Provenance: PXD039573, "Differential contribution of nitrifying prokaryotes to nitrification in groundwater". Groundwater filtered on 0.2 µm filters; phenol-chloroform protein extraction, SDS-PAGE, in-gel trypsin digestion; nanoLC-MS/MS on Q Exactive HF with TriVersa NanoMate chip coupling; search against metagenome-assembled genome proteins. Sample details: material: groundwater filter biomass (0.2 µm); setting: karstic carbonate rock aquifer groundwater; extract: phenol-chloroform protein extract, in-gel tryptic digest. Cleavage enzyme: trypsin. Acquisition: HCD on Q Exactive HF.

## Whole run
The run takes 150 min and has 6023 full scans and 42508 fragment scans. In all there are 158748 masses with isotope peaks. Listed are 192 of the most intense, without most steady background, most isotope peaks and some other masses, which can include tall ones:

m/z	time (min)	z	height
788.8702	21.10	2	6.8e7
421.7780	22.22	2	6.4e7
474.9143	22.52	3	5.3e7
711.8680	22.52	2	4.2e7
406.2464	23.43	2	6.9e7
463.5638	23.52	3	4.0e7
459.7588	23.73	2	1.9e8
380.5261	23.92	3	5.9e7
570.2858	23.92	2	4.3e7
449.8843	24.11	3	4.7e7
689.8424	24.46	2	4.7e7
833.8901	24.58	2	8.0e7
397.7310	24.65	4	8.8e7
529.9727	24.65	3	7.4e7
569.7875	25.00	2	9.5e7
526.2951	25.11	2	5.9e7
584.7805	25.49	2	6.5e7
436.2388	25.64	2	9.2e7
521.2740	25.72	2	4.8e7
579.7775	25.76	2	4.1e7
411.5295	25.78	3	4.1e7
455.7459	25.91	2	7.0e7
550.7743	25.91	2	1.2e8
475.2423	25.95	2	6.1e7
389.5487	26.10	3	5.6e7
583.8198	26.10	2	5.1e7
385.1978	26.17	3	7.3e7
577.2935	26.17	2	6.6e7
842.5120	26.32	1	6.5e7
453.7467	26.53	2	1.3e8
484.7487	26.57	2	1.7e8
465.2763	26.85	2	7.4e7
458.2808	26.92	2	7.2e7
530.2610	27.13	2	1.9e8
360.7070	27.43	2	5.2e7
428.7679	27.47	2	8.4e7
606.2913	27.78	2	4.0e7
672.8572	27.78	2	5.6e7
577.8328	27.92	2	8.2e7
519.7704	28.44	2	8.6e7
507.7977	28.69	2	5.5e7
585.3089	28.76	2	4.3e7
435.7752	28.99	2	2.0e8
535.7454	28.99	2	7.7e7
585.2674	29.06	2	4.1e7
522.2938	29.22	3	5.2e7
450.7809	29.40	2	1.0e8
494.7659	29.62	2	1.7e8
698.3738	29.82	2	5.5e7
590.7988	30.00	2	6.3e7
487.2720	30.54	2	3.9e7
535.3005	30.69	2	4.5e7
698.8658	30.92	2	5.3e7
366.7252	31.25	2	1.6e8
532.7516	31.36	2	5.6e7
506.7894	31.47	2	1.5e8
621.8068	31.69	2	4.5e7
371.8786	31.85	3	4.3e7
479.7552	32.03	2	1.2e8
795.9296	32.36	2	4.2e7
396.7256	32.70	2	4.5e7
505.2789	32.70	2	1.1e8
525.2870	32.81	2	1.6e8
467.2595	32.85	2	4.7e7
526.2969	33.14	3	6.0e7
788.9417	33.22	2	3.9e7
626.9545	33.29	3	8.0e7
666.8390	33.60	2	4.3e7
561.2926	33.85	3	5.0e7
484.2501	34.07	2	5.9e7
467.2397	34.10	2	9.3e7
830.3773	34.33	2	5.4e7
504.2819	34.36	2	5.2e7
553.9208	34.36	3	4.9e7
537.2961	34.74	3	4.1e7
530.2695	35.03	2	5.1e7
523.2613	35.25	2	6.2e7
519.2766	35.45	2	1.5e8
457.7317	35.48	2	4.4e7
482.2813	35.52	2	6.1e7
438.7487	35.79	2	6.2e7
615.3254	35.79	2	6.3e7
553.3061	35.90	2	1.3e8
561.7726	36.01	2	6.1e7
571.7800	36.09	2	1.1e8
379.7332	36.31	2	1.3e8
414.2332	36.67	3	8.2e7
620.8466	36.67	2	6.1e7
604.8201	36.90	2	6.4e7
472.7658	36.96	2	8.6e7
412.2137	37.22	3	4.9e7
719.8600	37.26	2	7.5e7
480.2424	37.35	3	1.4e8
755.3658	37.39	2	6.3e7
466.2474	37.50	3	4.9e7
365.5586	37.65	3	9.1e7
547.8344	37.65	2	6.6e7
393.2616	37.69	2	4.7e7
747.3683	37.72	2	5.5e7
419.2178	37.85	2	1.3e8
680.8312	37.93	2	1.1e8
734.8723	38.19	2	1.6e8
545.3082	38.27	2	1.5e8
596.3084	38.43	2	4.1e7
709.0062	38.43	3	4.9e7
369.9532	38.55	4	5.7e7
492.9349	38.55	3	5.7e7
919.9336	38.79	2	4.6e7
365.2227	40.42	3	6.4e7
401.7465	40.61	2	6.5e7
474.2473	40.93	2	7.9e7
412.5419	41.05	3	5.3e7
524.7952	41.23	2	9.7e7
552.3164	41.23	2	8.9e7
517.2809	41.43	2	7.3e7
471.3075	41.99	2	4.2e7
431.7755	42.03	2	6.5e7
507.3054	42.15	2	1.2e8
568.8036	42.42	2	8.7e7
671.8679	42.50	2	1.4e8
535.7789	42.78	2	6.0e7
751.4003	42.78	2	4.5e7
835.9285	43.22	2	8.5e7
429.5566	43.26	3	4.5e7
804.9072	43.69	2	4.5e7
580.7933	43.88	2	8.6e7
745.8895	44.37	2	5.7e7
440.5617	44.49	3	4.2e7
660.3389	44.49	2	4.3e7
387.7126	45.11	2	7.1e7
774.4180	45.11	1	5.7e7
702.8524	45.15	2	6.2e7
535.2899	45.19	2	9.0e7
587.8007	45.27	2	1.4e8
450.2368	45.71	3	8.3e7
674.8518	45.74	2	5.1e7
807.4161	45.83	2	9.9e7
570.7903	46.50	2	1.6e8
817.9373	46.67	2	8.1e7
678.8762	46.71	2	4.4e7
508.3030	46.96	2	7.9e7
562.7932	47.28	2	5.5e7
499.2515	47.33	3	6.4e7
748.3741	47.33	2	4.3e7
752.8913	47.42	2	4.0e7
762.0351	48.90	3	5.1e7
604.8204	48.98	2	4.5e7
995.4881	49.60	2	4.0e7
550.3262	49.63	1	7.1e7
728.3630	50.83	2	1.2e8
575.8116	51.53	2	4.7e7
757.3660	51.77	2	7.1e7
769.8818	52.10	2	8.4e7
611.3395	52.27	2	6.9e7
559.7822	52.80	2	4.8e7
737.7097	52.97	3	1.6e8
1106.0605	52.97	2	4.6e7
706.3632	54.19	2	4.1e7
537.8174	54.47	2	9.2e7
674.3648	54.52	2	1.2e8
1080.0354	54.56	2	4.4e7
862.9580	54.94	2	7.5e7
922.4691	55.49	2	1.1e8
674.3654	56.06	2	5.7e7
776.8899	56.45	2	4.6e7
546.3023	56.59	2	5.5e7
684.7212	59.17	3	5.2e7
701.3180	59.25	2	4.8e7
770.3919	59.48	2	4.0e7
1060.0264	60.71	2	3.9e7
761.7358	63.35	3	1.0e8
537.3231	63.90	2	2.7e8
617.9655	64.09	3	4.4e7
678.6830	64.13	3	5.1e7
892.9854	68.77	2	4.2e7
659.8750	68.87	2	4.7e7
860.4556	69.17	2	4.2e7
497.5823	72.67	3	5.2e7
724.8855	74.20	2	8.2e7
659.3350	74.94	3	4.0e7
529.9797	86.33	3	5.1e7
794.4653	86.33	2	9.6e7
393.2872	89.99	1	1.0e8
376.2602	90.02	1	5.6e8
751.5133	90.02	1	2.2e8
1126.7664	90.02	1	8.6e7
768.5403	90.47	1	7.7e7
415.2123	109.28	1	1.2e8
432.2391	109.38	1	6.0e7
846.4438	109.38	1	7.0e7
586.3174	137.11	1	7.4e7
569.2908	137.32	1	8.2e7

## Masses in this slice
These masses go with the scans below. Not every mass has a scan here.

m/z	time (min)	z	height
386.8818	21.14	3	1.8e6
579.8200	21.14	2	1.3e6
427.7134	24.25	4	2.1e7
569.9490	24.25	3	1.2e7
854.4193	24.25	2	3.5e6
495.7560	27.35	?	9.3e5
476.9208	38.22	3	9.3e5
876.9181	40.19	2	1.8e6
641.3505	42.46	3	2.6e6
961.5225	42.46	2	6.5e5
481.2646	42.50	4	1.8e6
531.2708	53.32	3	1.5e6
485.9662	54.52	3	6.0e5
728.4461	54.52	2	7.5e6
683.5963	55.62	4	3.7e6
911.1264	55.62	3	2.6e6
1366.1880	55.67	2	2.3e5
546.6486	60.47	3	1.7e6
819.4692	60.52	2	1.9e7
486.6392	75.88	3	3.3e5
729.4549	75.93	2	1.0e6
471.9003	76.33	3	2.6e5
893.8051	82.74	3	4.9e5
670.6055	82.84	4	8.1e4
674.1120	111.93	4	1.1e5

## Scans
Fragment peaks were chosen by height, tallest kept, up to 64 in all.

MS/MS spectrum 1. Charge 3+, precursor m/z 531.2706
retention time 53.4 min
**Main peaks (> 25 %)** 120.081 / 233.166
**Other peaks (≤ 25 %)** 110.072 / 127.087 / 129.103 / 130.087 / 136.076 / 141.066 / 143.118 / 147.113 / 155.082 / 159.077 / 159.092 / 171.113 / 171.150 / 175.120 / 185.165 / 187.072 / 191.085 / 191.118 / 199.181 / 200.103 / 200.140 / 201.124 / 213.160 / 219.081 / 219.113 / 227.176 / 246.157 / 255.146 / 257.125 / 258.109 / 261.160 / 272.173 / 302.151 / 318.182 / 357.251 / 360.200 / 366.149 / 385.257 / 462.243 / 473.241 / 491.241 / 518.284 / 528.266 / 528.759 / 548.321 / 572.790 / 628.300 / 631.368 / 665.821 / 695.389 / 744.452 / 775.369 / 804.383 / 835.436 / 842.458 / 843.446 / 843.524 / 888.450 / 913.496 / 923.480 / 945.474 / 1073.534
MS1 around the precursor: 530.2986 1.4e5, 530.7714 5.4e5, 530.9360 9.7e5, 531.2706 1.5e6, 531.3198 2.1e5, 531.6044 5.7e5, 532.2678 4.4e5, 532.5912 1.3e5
Ranked matches:
#1 FLGEAQGLFHMGQR as its M+1 isotope (0.99)
Annotated peaks: 110.072 = H immonium, 120.081 = F immonium, 143.118 = LG-28 internal, 159.077 = GE-28 internal, 171.113 = LG internal, 175.120 = y1, 187.072 = GE internal, 200.103 = AQ internal, 233.166 = a2, 257.125 = AQG internal, 258.109 = GEA internal, 261.160 = b2, 318.182 = b3, 360.200 = y3, 473.241 = y8^2, 491.241 = y4, 528.759 = y9-17^2, 572.790 = y10^2, 628.300 = y5, 665.821 = y12^2, 775.369 = y6, 888.450 = y7, 945.474 = y8, 1073.534 = y9

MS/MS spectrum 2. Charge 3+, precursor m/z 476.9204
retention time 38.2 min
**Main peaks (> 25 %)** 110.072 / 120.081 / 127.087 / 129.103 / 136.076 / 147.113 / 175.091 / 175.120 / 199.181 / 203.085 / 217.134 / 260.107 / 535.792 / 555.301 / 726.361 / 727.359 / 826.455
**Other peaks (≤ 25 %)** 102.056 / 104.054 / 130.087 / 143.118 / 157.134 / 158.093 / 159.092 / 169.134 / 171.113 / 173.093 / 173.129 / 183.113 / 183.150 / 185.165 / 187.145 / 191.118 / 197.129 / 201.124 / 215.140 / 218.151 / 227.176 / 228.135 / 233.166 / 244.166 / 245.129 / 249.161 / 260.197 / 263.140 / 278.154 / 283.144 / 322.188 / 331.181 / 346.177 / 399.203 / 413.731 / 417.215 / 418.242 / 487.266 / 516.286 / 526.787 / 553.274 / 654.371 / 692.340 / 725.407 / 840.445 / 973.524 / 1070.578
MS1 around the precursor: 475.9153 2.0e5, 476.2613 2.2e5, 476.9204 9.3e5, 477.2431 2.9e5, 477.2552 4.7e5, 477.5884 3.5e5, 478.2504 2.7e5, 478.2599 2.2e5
Ranked matches:
#1 AMGVPFTAVHGSVR (0.99)
Annotated peaks: 104.054 = M immonium, 110.072 = H immonium, 120.081 = F immonium, 143.118 = AV-28 internal, 158.093 = y1-17, 169.134 = VP-28 internal, 171.113 = AV internal, 173.093 = TA internal, 175.091 = a2, 175.120 = y1, 197.129 = VP internal, 203.085 = b2, 217.134 = PF-28 internal, 245.129 = PF internal, 260.107 = b3, 278.154 = y5^2, 346.177 = PFT internal, 413.731 = y8^2, 417.215 = PFTA internal, 418.242 = y4, 487.266 = y9^2, 516.286 = PFTAV internal, 526.787 = y10-18^2, 535.792 = y10^2, 555.301 = y5, 654.371 = y6, 725.407 = y7, 826.455 = y8, 973.524 = y9, 1070.578 = y10

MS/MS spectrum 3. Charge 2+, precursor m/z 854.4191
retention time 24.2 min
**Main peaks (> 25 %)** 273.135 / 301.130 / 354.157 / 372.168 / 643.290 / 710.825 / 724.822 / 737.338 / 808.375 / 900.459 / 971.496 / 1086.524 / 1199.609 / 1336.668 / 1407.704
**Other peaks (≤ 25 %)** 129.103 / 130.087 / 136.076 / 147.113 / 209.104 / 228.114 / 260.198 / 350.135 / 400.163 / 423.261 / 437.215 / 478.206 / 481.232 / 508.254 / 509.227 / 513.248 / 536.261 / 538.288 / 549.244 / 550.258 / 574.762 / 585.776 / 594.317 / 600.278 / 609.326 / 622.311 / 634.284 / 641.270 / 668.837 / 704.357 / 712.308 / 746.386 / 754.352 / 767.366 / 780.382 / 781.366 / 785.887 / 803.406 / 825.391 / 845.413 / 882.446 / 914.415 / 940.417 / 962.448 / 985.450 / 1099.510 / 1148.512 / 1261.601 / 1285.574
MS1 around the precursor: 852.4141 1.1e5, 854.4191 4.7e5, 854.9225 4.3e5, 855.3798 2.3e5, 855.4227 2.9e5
Ranked matches:
#1 HYAHIDAPGHADYIK (0.99)
Annotated peaks: 129.103 = y1-18, 130.087 = y1-17, 136.076 = Y immonium, 147.113 = y1, 209.104 = AH internal, 260.198 = y2, 273.135 = a2, 301.130 = b2, 350.135 = ADY internal, 354.157 = b3-18, 372.168 = b3, 423.261 = y3, 437.215 = AHID internal, 478.206 = PGHAD internal, 481.232 = a4, 509.227 = b4, 538.288 = y4, 550.258 = b10^2, 585.776 = b11^2, 594.317 = a5, 609.326 = y5, 622.311 = b5, 634.284 = b12-18^2, 641.270 = PGHADY internal, 643.290 = b12^2, 668.837 = y12^2, 704.357 = y13^2, 724.822 = b13^2, 737.338 = b6, 746.386 = y6, 780.382 = a7, 781.366 = b14^2, 785.887 = y14^2, 803.406 = y7, 808.375 = b7, 845.413 = p-18^2, 882.446 = y8-18, 900.459 = y8, 962.448 = b9, 971.496 = y9, 1086.524 = y10, 1099.510 = b10, 1199.609 = y11, 1285.574 = b12, 1336.668 = y12, 1407.704 = y13

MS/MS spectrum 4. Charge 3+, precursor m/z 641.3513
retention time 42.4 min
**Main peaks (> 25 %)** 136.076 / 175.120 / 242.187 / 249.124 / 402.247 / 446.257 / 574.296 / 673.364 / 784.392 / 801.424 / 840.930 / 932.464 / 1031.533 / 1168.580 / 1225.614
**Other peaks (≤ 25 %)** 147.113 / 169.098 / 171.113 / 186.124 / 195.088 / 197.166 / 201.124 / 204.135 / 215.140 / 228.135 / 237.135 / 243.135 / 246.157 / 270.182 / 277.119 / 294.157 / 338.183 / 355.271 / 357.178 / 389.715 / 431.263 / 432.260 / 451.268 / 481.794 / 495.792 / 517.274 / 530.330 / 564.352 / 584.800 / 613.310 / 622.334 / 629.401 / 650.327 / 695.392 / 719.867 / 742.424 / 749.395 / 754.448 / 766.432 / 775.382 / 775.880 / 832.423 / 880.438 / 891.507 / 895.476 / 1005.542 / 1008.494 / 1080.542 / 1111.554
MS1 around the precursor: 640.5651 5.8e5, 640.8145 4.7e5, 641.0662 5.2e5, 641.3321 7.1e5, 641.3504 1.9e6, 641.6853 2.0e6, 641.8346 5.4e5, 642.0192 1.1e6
Ranked matches:
#1 LKLENVGHVMQVGDGVAR (0.99)
Annotated peaks: 171.113 = VA internal, 175.120 = y1, 195.088 = GH internal, 215.140 = LE-28 internal, 228.135 = QV internal, 237.135 = HV internal, 242.187 = b2, 243.135 = LE internal, 246.157 = y2, 294.157 = VGH internal, 355.271 = b3, 357.178 = LEN internal, 402.247 = y4, 446.257 = b8^2, 495.792 = b9^2, 517.274 = y5, 574.296 = y6, 584.800 = y11^2, 613.310 = y12^2, 673.364 = y7, 719.867 = y14^2, 754.448 = b7, 775.382 = y15-18^2, 775.880 = y15-17^2, 784.392 = y15^2, 801.424 = y8, 832.423 = y16-17^2, 840.930 = y16^2, 891.507 = b8, 932.464 = y9, 1031.533 = y10, 1225.614 = y12

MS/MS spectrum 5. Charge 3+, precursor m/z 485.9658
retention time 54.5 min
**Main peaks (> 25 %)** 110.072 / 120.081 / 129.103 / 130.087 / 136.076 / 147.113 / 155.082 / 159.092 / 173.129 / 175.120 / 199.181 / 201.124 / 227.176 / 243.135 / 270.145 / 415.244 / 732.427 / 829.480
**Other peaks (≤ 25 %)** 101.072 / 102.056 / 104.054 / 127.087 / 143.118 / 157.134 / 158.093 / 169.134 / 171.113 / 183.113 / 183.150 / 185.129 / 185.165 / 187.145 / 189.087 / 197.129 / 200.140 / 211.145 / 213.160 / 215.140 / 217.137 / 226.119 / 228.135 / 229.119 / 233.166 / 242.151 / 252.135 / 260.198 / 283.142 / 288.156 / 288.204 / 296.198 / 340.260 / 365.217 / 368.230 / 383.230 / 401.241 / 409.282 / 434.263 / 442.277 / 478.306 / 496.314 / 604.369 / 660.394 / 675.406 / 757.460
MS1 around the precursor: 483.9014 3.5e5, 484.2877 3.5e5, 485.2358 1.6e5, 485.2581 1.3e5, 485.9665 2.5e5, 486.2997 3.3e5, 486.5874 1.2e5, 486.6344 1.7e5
Ranked matches:
#1 IILSSIPGAGITSVK (0.99)
Annotated peaks: 129.103 = y1-18, 130.087 = y1-17, 147.113 = y1, 199.181 = a2, 226.119 = PGA internal, 227.176 = b2, 242.151 = AGI internal, 270.145 = LSS-18 internal, 283.142 = PGAG internal, 288.156 = LSS internal, 340.260 = b3, 401.241 = ILSS internal, 409.282 = b4-18, 415.244 = y9^2, 434.263 = y4, 496.314 = b5-18, 604.369 = y6, 675.406 = y7, 732.427 = y8, 829.480 = y9

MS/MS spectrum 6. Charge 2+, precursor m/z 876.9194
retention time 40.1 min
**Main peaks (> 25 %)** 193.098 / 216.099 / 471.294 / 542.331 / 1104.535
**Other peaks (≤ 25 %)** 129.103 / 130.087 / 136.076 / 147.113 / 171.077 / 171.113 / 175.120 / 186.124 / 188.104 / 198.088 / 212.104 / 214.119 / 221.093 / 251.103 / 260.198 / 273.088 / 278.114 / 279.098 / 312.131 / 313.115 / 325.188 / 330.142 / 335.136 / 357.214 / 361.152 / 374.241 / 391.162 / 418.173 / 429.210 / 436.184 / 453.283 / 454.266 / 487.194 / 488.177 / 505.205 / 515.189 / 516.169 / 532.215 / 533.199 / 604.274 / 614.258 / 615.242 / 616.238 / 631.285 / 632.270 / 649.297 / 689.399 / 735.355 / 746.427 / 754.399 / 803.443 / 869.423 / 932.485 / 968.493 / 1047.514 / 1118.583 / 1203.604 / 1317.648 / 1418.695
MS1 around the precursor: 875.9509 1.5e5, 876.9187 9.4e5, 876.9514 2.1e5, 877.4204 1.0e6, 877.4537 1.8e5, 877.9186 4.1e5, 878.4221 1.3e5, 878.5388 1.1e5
Ranked matches:
#1 GYNTNVGDEGGFAPNLK (0.99)
Annotated peaks: 129.103 = y1-18, 130.087 = y1-17, 136.076 = Y immonium, 147.113 = y1, 186.124 = NV-28 internal, 188.104 = NT-28 internal, 193.098 = a2, 198.088 = NT-18 internal, 212.104 = PN internal, 214.119 = NV internal, 216.099 = NT internal, 221.093 = b2, 260.198 = y2, 278.114 = YN internal, 312.131 = NTN-18 internal, 325.188 = PNL internal, 330.142 = NTN internal, 335.136 = b3, 357.214 = y3-17, 374.241 = y3, 391.162 = EGGF internal, 418.173 = b4-18, 429.210 = NTNV internal, 436.184 = b4, 453.283 = y4-18, 454.266 = y4-17, 471.294 = y4, 532.215 = b5-18, 533.199 = b5-17, 542.331 = y5, 631.285 = b6-18, 632.270 = b6-17, 649.297 = b6, 689.399 = y6, 746.427 = y7, 803.443 = y8, 932.485 = y9, 1047.514 = y10, 1104.535 = y11, 1203.604 = y12, 1317.648 = y13, 1418.695 = y14

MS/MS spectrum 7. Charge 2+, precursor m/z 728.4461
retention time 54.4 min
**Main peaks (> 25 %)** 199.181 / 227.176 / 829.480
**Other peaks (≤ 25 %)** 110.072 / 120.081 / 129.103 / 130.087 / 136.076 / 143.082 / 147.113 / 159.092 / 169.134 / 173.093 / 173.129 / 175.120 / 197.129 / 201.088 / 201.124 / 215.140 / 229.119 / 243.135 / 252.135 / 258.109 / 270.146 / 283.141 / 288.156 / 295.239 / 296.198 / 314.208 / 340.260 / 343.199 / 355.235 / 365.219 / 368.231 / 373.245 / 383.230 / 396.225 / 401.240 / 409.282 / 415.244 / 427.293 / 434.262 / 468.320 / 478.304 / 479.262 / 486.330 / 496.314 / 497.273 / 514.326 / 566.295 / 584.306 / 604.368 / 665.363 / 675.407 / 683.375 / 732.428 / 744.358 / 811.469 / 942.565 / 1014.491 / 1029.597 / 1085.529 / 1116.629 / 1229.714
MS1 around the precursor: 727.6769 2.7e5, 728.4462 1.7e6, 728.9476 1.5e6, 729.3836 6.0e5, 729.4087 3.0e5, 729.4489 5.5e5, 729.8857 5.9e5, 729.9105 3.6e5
Same neutral mass as scan 5, at another charge and at about the same time. Recurring here: that scan's b3, y1, y4, y6, y7, y8, y9 and y9^2.
Ranked matches:
#1 IILSSIPGAGITSVK (0.99)
Annotated peaks: 129.103 = y1-18, 130.087 = y1-17, 147.113 = y1, 173.129 = LS-28 internal, 197.129 = IT-18 internal, 199.181 = a2, 201.124 = LS internal, 215.140 = IT internal, 227.176 = b2, 270.146 = LSS-18 internal, 283.141 = PGAG internal, 288.156 = LSS internal, 296.198 = ILS-18 internal, 314.208 = ILS internal, 340.260 = b3, 343.199 = AGIT internal, 396.225 = PGAGI internal, 401.240 = ILSS internal, 409.282 = b4-18, 415.244 = y9^2, 427.293 = b4, 434.262 = y4, 486.330 = a5, 496.314 = b5-18, 497.273 = PGAGIT internal, 514.326 = b5, 604.368 = y6, 675.407 = y7, 732.428 = y8, 811.469 = y9-18, 829.480 = y9, 942.565 = y10, 1029.597 = y11, 1116.629 = y12, 1229.714 = y13

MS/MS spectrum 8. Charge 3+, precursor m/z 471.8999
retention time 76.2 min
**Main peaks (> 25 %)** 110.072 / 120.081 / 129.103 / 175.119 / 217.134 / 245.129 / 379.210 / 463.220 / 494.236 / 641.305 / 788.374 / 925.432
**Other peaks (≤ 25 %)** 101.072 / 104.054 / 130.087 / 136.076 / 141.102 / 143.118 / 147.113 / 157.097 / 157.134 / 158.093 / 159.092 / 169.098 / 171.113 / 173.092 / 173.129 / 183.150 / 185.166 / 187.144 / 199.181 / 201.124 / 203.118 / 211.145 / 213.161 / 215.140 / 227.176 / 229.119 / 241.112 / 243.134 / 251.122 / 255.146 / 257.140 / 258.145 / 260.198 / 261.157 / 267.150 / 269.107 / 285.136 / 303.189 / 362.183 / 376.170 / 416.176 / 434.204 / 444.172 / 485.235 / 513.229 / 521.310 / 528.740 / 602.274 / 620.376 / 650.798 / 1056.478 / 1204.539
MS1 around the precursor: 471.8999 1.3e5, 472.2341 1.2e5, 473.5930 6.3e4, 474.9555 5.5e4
Ranked matches:
#1 IPFMHFFDGFR (0.99)
Annotated peaks: 104.054 = M immonium, 110.072 = H immonium, 120.081 = F immonium, 158.093 = y1-17, 175.119 = y1, 183.150 = a2, 211.145 = b2, 217.134 = PF-28 internal, 241.112 = MH-28 internal, 245.129 = PF internal, 257.140 = HF-28 internal, 269.107 = MH internal, 285.136 = HF internal, 362.183 = y3-17, 376.170 = PFM internal, 379.210 = y3, 416.176 = FMH internal, 434.204 = y10^3, 463.220 = y7^2, 494.236 = y4, 513.229 = PFMH internal, 528.740 = y8^2, 602.274 = y9^2, 641.305 = y5, 650.798 = y10^2, 788.374 = y6, 925.432 = y7, 1056.478 = y8

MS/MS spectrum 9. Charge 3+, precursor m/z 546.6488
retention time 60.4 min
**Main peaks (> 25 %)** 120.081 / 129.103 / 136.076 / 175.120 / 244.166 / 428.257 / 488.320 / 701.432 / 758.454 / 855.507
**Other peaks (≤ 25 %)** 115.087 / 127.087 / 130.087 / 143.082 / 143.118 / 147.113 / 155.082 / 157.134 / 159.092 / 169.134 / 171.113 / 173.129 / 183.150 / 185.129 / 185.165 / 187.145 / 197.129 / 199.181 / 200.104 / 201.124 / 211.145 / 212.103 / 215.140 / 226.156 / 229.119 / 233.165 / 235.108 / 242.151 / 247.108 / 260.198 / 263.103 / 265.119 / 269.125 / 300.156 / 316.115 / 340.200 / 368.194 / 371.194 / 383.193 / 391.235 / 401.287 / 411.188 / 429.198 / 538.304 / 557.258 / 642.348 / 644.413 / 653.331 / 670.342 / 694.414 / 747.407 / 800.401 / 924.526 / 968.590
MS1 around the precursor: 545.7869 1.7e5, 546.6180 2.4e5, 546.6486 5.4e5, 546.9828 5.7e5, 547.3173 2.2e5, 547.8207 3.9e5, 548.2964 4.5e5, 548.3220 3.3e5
Ranked matches:
#1 AAVEEGILPGGGVSLLR (0.99)
Annotated peaks: 115.087 = a2, 127.087 = PG-28 internal, 143.082 = b2, 143.118 = AV-28 internal, 155.082 = PG internal, 171.113 = AV internal, 173.129 = SL-28 internal, 175.120 = y1, 183.150 = LP-28 internal, 201.124 = SL internal, 211.145 = LP internal, 212.103 = PGG internal, 229.119 = VE internal, 242.151 = b3, 269.125 = PGGG internal, 300.156 = AVE internal, 316.115 = EEG internal, 368.194 = PGGGV internal, 371.194 = b4, 401.287 = y3, 428.257 = y9^2, 429.198 = AVEE internal, 488.320 = y4, 557.258 = b6, 642.348 = a7, 644.413 = y6, 670.342 = b7, 701.432 = y7, 758.454 = y8, 855.507 = y9, 968.590 = y10

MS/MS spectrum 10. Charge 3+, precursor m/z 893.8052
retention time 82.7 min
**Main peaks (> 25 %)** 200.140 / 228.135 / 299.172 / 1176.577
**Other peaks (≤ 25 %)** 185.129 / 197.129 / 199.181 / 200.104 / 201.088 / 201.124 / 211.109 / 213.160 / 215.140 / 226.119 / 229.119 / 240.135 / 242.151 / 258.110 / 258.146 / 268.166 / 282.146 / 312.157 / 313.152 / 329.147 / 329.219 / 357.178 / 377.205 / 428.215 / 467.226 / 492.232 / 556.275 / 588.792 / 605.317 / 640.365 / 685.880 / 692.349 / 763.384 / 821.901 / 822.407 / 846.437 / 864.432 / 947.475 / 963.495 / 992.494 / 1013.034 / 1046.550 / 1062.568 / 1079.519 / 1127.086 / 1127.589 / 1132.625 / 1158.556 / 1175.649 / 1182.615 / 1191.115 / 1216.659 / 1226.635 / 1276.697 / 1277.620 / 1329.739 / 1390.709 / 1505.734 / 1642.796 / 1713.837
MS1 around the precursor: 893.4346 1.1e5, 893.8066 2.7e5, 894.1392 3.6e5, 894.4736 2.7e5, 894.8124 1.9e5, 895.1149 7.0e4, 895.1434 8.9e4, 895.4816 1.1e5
Ranked matches:
#1 NLAQEVVLIAHDISPSQTASLDTEK (0.99)
Annotated peaks: 185.129 = LA internal, 200.104 = AQ internal, 200.140 = a2, 201.124 = IS internal, 211.109 = b2-17, 213.160 = VL internal, 228.135 = b2, 229.119 = EV internal, 258.110 = QE internal, 258.146 = y2-18, 282.146 = b3-17, 299.172 = b3, 313.152 = PSQ internal, 329.147 = AQE internal, 357.178 = QEV internal, 377.205 = y3, 428.215 = AQEV internal, 492.232 = y4, 556.275 = b5, 588.792 = y11^2, 605.317 = y5, 692.349 = y6, 763.384 = y7, 864.432 = y8, 963.495 = y18^2, 992.494 = y9, 1013.034 = y19^2, 1062.568 = y20^2, 1079.519 = y10, 1127.086 = y21^2, 1127.589 = y21^2 isotope, 1176.577 = y11, 1191.115 = y22^2, 1226.635 = y23^2

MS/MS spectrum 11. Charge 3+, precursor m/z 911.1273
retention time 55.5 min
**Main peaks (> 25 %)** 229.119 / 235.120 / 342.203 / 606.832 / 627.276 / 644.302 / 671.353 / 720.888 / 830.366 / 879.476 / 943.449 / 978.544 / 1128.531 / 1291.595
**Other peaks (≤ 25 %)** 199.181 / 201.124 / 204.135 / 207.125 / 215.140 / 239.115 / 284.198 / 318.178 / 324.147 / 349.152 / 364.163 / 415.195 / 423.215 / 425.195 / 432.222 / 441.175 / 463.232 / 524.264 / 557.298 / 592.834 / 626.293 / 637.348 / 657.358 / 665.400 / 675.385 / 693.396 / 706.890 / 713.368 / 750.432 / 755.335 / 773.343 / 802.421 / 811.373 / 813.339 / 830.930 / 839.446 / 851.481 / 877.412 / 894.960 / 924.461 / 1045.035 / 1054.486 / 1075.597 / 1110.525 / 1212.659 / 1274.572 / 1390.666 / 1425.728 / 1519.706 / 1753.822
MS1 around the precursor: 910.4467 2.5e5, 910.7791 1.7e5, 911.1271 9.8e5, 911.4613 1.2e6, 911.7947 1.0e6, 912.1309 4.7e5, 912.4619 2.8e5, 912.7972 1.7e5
Ranked matches:
#1 VEIITHWVPHEVYGQIGEPDNNGK (0.99)
Annotated peaks: 201.124 = a2, 204.135 = y2, 207.125 = PH-28 internal, 215.140 = IT internal, 229.119 = b2, 235.120 = PH internal, 239.115 = TH internal, 318.178 = y3, 324.147 = HW internal, 342.203 = b3, 349.152 = YGQ internal, 364.163 = PHE internal, 415.195 = y4-17, 423.215 = HWV internal, 425.195 = THW internal, 432.222 = y4, 441.175 = PDNN internal, 463.232 = VPHE internal, 524.264 = THWV internal, 606.832 = b10^2, 626.293 = y6-18, 627.276 = y6-17, 644.302 = y6, 665.400 = a6, 671.353 = b11^2, 675.385 = b6-18, 693.396 = b6, 720.888 = b12^2, 755.335 = y7-18, 773.343 = y7, 802.421 = b13^2, 813.339 = y8-17, 830.366 = y8, 830.930 = b14^2, 851.481 = a7, 877.412 = y16^2, 879.476 = b7, 894.960 = b15^2, 943.449 = y9, 978.544 = b8, 1054.486 = y10-17, 1075.597 = b9, 1110.525 = y11-18, 1128.531 = y11, 1212.659 = b10, 1274.572 = y12-17, 1291.595 = y12, 1390.666 = y13, 1519.706 = y14, 1753.822 = y16

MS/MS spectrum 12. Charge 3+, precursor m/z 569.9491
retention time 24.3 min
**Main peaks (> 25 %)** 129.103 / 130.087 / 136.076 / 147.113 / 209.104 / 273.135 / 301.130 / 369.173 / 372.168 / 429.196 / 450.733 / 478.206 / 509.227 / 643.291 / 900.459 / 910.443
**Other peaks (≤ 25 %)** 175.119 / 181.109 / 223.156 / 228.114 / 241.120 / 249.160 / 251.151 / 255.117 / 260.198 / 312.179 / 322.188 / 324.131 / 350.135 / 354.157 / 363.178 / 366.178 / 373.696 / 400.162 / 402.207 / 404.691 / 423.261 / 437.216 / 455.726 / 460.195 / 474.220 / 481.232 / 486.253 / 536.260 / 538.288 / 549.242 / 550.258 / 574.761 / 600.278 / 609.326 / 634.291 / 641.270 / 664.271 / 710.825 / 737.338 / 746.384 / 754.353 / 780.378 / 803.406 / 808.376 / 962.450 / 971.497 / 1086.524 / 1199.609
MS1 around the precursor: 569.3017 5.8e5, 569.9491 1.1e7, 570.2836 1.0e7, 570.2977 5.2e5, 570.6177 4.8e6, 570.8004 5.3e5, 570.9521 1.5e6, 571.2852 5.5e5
Same neutral mass as scan 3, at another charge and at about the same time. Recurring here: that scan's y4, y5, y6, y7, y8, y9, y10 and y11.
Ranked matches:
#1 HYAHIDAPGHADYIK (0.99)
Annotated peaks: 129.103 = y1-18, 130.087 = y1-17, 136.076 = Y immonium, 147.113 = y1, 181.109 = AH-28 internal, 209.104 = AH internal, 223.156 = HI-28 internal, 251.151 = HI internal, 255.117 = b4^2, 260.198 = y2, 273.135 = a2, 301.130 = b2, 322.188 = AHI internal, 324.131 = HAD internal, 350.135 = ADY internal, 354.157 = b3-18, 363.178 = APGH internal, 366.178 = HID internal, 369.173 = b6^2, 372.168 = b3, 373.696 = y6^2, 402.207 = y7^2, 404.691 = b7^2, 423.261 = y3, 437.216 = AHID internal, 450.733 = y8^2, 478.206 = PGHAD internal, 481.232 = a4, 486.253 = y9^2, 509.227 = b4, 538.288 = y4, 550.258 = b10^2, 609.326 = y5, 634.291 = b12-18^2, 641.270 = PGHADY internal, 643.291 = b12^2, 737.338 = b6, 746.384 = y6, 780.378 = a7, 803.406 = y7, 808.376 = b7, 900.459 = y8, 962.450 = b9, 971.497 = y9, 1086.524 = y10, 1199.609 = y11

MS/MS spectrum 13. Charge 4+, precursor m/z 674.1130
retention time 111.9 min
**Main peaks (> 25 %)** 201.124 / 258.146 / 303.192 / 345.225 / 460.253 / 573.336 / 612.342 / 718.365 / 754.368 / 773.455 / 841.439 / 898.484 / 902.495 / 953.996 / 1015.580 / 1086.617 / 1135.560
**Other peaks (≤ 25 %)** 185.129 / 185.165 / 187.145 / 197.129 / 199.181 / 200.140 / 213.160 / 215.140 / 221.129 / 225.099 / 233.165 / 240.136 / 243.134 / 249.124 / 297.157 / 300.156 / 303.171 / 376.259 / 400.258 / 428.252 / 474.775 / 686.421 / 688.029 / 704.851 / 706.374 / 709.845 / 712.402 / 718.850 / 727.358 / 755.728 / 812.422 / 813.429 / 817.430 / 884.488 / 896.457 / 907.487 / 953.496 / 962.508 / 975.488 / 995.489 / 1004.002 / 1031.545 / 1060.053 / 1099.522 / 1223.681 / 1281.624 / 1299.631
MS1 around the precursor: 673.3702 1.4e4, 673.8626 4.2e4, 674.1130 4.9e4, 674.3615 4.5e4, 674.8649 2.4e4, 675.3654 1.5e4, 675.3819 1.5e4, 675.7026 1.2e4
Ranked matches: unassigned

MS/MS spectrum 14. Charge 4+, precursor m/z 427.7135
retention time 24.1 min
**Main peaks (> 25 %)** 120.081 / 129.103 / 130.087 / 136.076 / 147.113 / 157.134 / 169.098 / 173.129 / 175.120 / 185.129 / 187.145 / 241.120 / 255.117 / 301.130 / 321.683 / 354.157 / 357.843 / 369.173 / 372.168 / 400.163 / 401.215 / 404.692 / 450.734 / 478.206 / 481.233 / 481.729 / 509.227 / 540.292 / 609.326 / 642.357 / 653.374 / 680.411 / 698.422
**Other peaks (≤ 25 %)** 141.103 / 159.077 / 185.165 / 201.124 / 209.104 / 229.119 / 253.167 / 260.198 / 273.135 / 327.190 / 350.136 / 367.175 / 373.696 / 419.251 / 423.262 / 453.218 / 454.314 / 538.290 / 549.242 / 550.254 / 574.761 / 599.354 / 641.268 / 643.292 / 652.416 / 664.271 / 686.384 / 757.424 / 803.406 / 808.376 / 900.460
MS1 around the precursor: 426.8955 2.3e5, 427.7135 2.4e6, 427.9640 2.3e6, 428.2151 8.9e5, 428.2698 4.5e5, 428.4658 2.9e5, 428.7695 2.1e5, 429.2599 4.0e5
Same neutral mass as scan 12, in a different charge state and at about the same time. Recurring here: scan 12's y2, y3, y4, y5, y6^2, y7, y8 and y8^2.
Ranked matches:
#1 HYAHIDAPGHADYIK (0.99)
Annotated peaks: 129.103 = y1-18, 130.087 = y1-17, 136.076 = Y immonium, 141.103 = AP-28 internal, 147.113 = y1, 169.098 = AP internal, 201.124 = ID-28 internal, 209.104 = AH internal, 229.119 = ID internal, 255.117 = b4^2, 260.198 = y2, 273.135 = a2, 301.130 = b2, 350.136 = ADY internal, 354.157 = b3-18, 367.175 = b10^3, 369.173 = b6^2, 372.168 = b3, 373.696 = y6^2, 404.692 = b7^2, 423.262 = y3, 450.734 = y8^2, 453.218 = b8^2, 478.206 = PGHAD internal, 481.233 = a4, 481.729 = b9^2, 509.227 = b4, 538.290 = y4, 550.254 = b10^2, 609.326 = y5, 641.268 = PGHADY internal, 643.292 = b12^2, 803.406 = y7, 808.376 = b7, 900.460 = y8

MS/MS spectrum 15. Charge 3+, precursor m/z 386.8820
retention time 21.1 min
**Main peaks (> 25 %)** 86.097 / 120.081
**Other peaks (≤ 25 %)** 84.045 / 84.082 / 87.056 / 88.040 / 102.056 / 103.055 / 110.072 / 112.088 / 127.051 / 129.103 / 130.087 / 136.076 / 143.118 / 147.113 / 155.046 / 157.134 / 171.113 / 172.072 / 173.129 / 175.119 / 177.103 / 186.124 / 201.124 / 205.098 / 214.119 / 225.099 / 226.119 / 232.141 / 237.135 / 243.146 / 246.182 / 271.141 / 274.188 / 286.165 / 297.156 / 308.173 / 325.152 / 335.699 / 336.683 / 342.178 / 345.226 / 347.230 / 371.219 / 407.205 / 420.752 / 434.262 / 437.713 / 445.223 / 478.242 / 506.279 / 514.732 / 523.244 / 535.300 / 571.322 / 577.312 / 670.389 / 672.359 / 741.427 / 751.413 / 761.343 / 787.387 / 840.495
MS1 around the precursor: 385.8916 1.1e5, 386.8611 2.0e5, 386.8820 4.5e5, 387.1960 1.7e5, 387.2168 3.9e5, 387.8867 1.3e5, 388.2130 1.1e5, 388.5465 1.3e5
Ranked matches:
#1 FGNVAVHSTVK (0.99)
Annotated peaks: 84.082 = K-17 immonium, 87.056 = N immonium, 110.072 = H immonium, 120.081 = F immonium, 129.103 = y1-18, 130.087 = y1-17, 143.118 = VA-28 internal, 147.113 = y1, 171.113 = VA internal, 172.072 = GN internal, 173.129 = TV-28 internal, 177.103 = a2, 186.124 = NV-28 internal, 201.124 = TV internal, 205.098 = b2, 214.119 = NV internal, 225.099 = HS internal, 237.135 = VH internal, 246.182 = y2, 271.141 = GNV internal, 286.165 = y5^2, 308.173 = AVH internal, 335.699 = y6^2, 342.178 = GNVA internal, 347.230 = y3, 371.219 = y7^2, 420.752 = y8^2, 434.262 = y4, 506.279 = y10^2, 571.322 = y5, 670.389 = y6, 741.427 = y7, 840.495 = y8

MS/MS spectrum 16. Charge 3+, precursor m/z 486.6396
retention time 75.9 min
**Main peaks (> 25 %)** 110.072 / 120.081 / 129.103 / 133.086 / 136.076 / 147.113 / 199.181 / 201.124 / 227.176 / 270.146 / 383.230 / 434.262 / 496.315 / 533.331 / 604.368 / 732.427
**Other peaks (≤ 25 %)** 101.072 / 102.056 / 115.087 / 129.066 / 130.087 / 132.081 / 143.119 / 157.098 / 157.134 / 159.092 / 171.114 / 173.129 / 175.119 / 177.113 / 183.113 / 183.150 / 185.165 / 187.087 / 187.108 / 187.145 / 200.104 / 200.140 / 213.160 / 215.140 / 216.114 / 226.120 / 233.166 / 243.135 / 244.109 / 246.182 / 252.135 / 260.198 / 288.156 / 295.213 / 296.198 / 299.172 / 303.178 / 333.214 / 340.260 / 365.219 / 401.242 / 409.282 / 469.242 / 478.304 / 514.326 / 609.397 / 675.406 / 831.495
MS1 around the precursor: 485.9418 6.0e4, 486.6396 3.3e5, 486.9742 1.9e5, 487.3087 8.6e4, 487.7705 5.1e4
Ranked matches:
#1 IILSSIPGAGITSVK as its M+2 isotope (0.90)
Annotated peaks: 129.103 = y1-18, 130.087 = y1-17, 147.113 = y1, 199.181 = a2, 226.120 = PGA internal, 227.176 = b2, 246.182 = y2, 270.146 = LSS-18 internal, 288.156 = LSS internal, 299.172 = GAGI internal, 333.214 = y3, 340.260 = b3, 401.242 = ILSS internal, 409.282 = b4-18, 434.262 = y4, 496.315 = b5-18, 514.326 = b5, 604.368 = y6, 609.397 = b6-18, 675.406 = y7, 732.427 = y8

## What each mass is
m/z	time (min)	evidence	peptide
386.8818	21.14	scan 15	FGNVAVHSTVK
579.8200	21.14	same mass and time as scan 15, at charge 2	FGNVAVHSTVK
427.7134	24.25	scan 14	HYAHIDAPGHADYIK
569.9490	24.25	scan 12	HYAHIDAPGHADYIK
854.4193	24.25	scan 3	HYAHIDAPGHADYIK
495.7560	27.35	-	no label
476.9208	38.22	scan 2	AMGVPFTAVHGSVR
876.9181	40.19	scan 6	GYNTNVGDEGGFAPNLK
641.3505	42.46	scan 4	LKLENVGHVMQVGDGVAR
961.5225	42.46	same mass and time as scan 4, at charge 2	LKLENVGHVMQVGDGVAR
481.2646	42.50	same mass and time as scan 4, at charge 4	LKLENVGHVMQVGDGVAR
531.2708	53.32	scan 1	FLGEAQGLFHMGQR as its M+1 isotope
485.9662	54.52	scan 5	IILSSIPGAGITSVK
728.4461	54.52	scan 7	IILSSIPGAGITSVK
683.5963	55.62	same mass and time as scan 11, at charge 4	VEIITHWVPHEVYGQIGEPDNNGK
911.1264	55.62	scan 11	VEIITHWVPHEVYGQIGEPDNNGK
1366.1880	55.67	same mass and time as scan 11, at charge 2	VEIITHWVPHEVYGQIGEPDNNGK
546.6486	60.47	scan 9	AAVEEGILPGGGVSLLR
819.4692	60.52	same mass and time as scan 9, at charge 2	AAVEEGILPGGGVSLLR
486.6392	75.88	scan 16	IILSSIPGAGITSVK as its M+2 isotope
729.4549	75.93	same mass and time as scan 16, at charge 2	IILSSIPGAGITSVK as its M+2 isotope
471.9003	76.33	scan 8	IPFMHFFDGFR
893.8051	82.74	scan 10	NLAQEVVLIAHDISPSQTASLDTEK
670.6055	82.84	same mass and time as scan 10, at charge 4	NLAQEVVLIAHDISPSQTASLDTEK
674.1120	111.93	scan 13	no label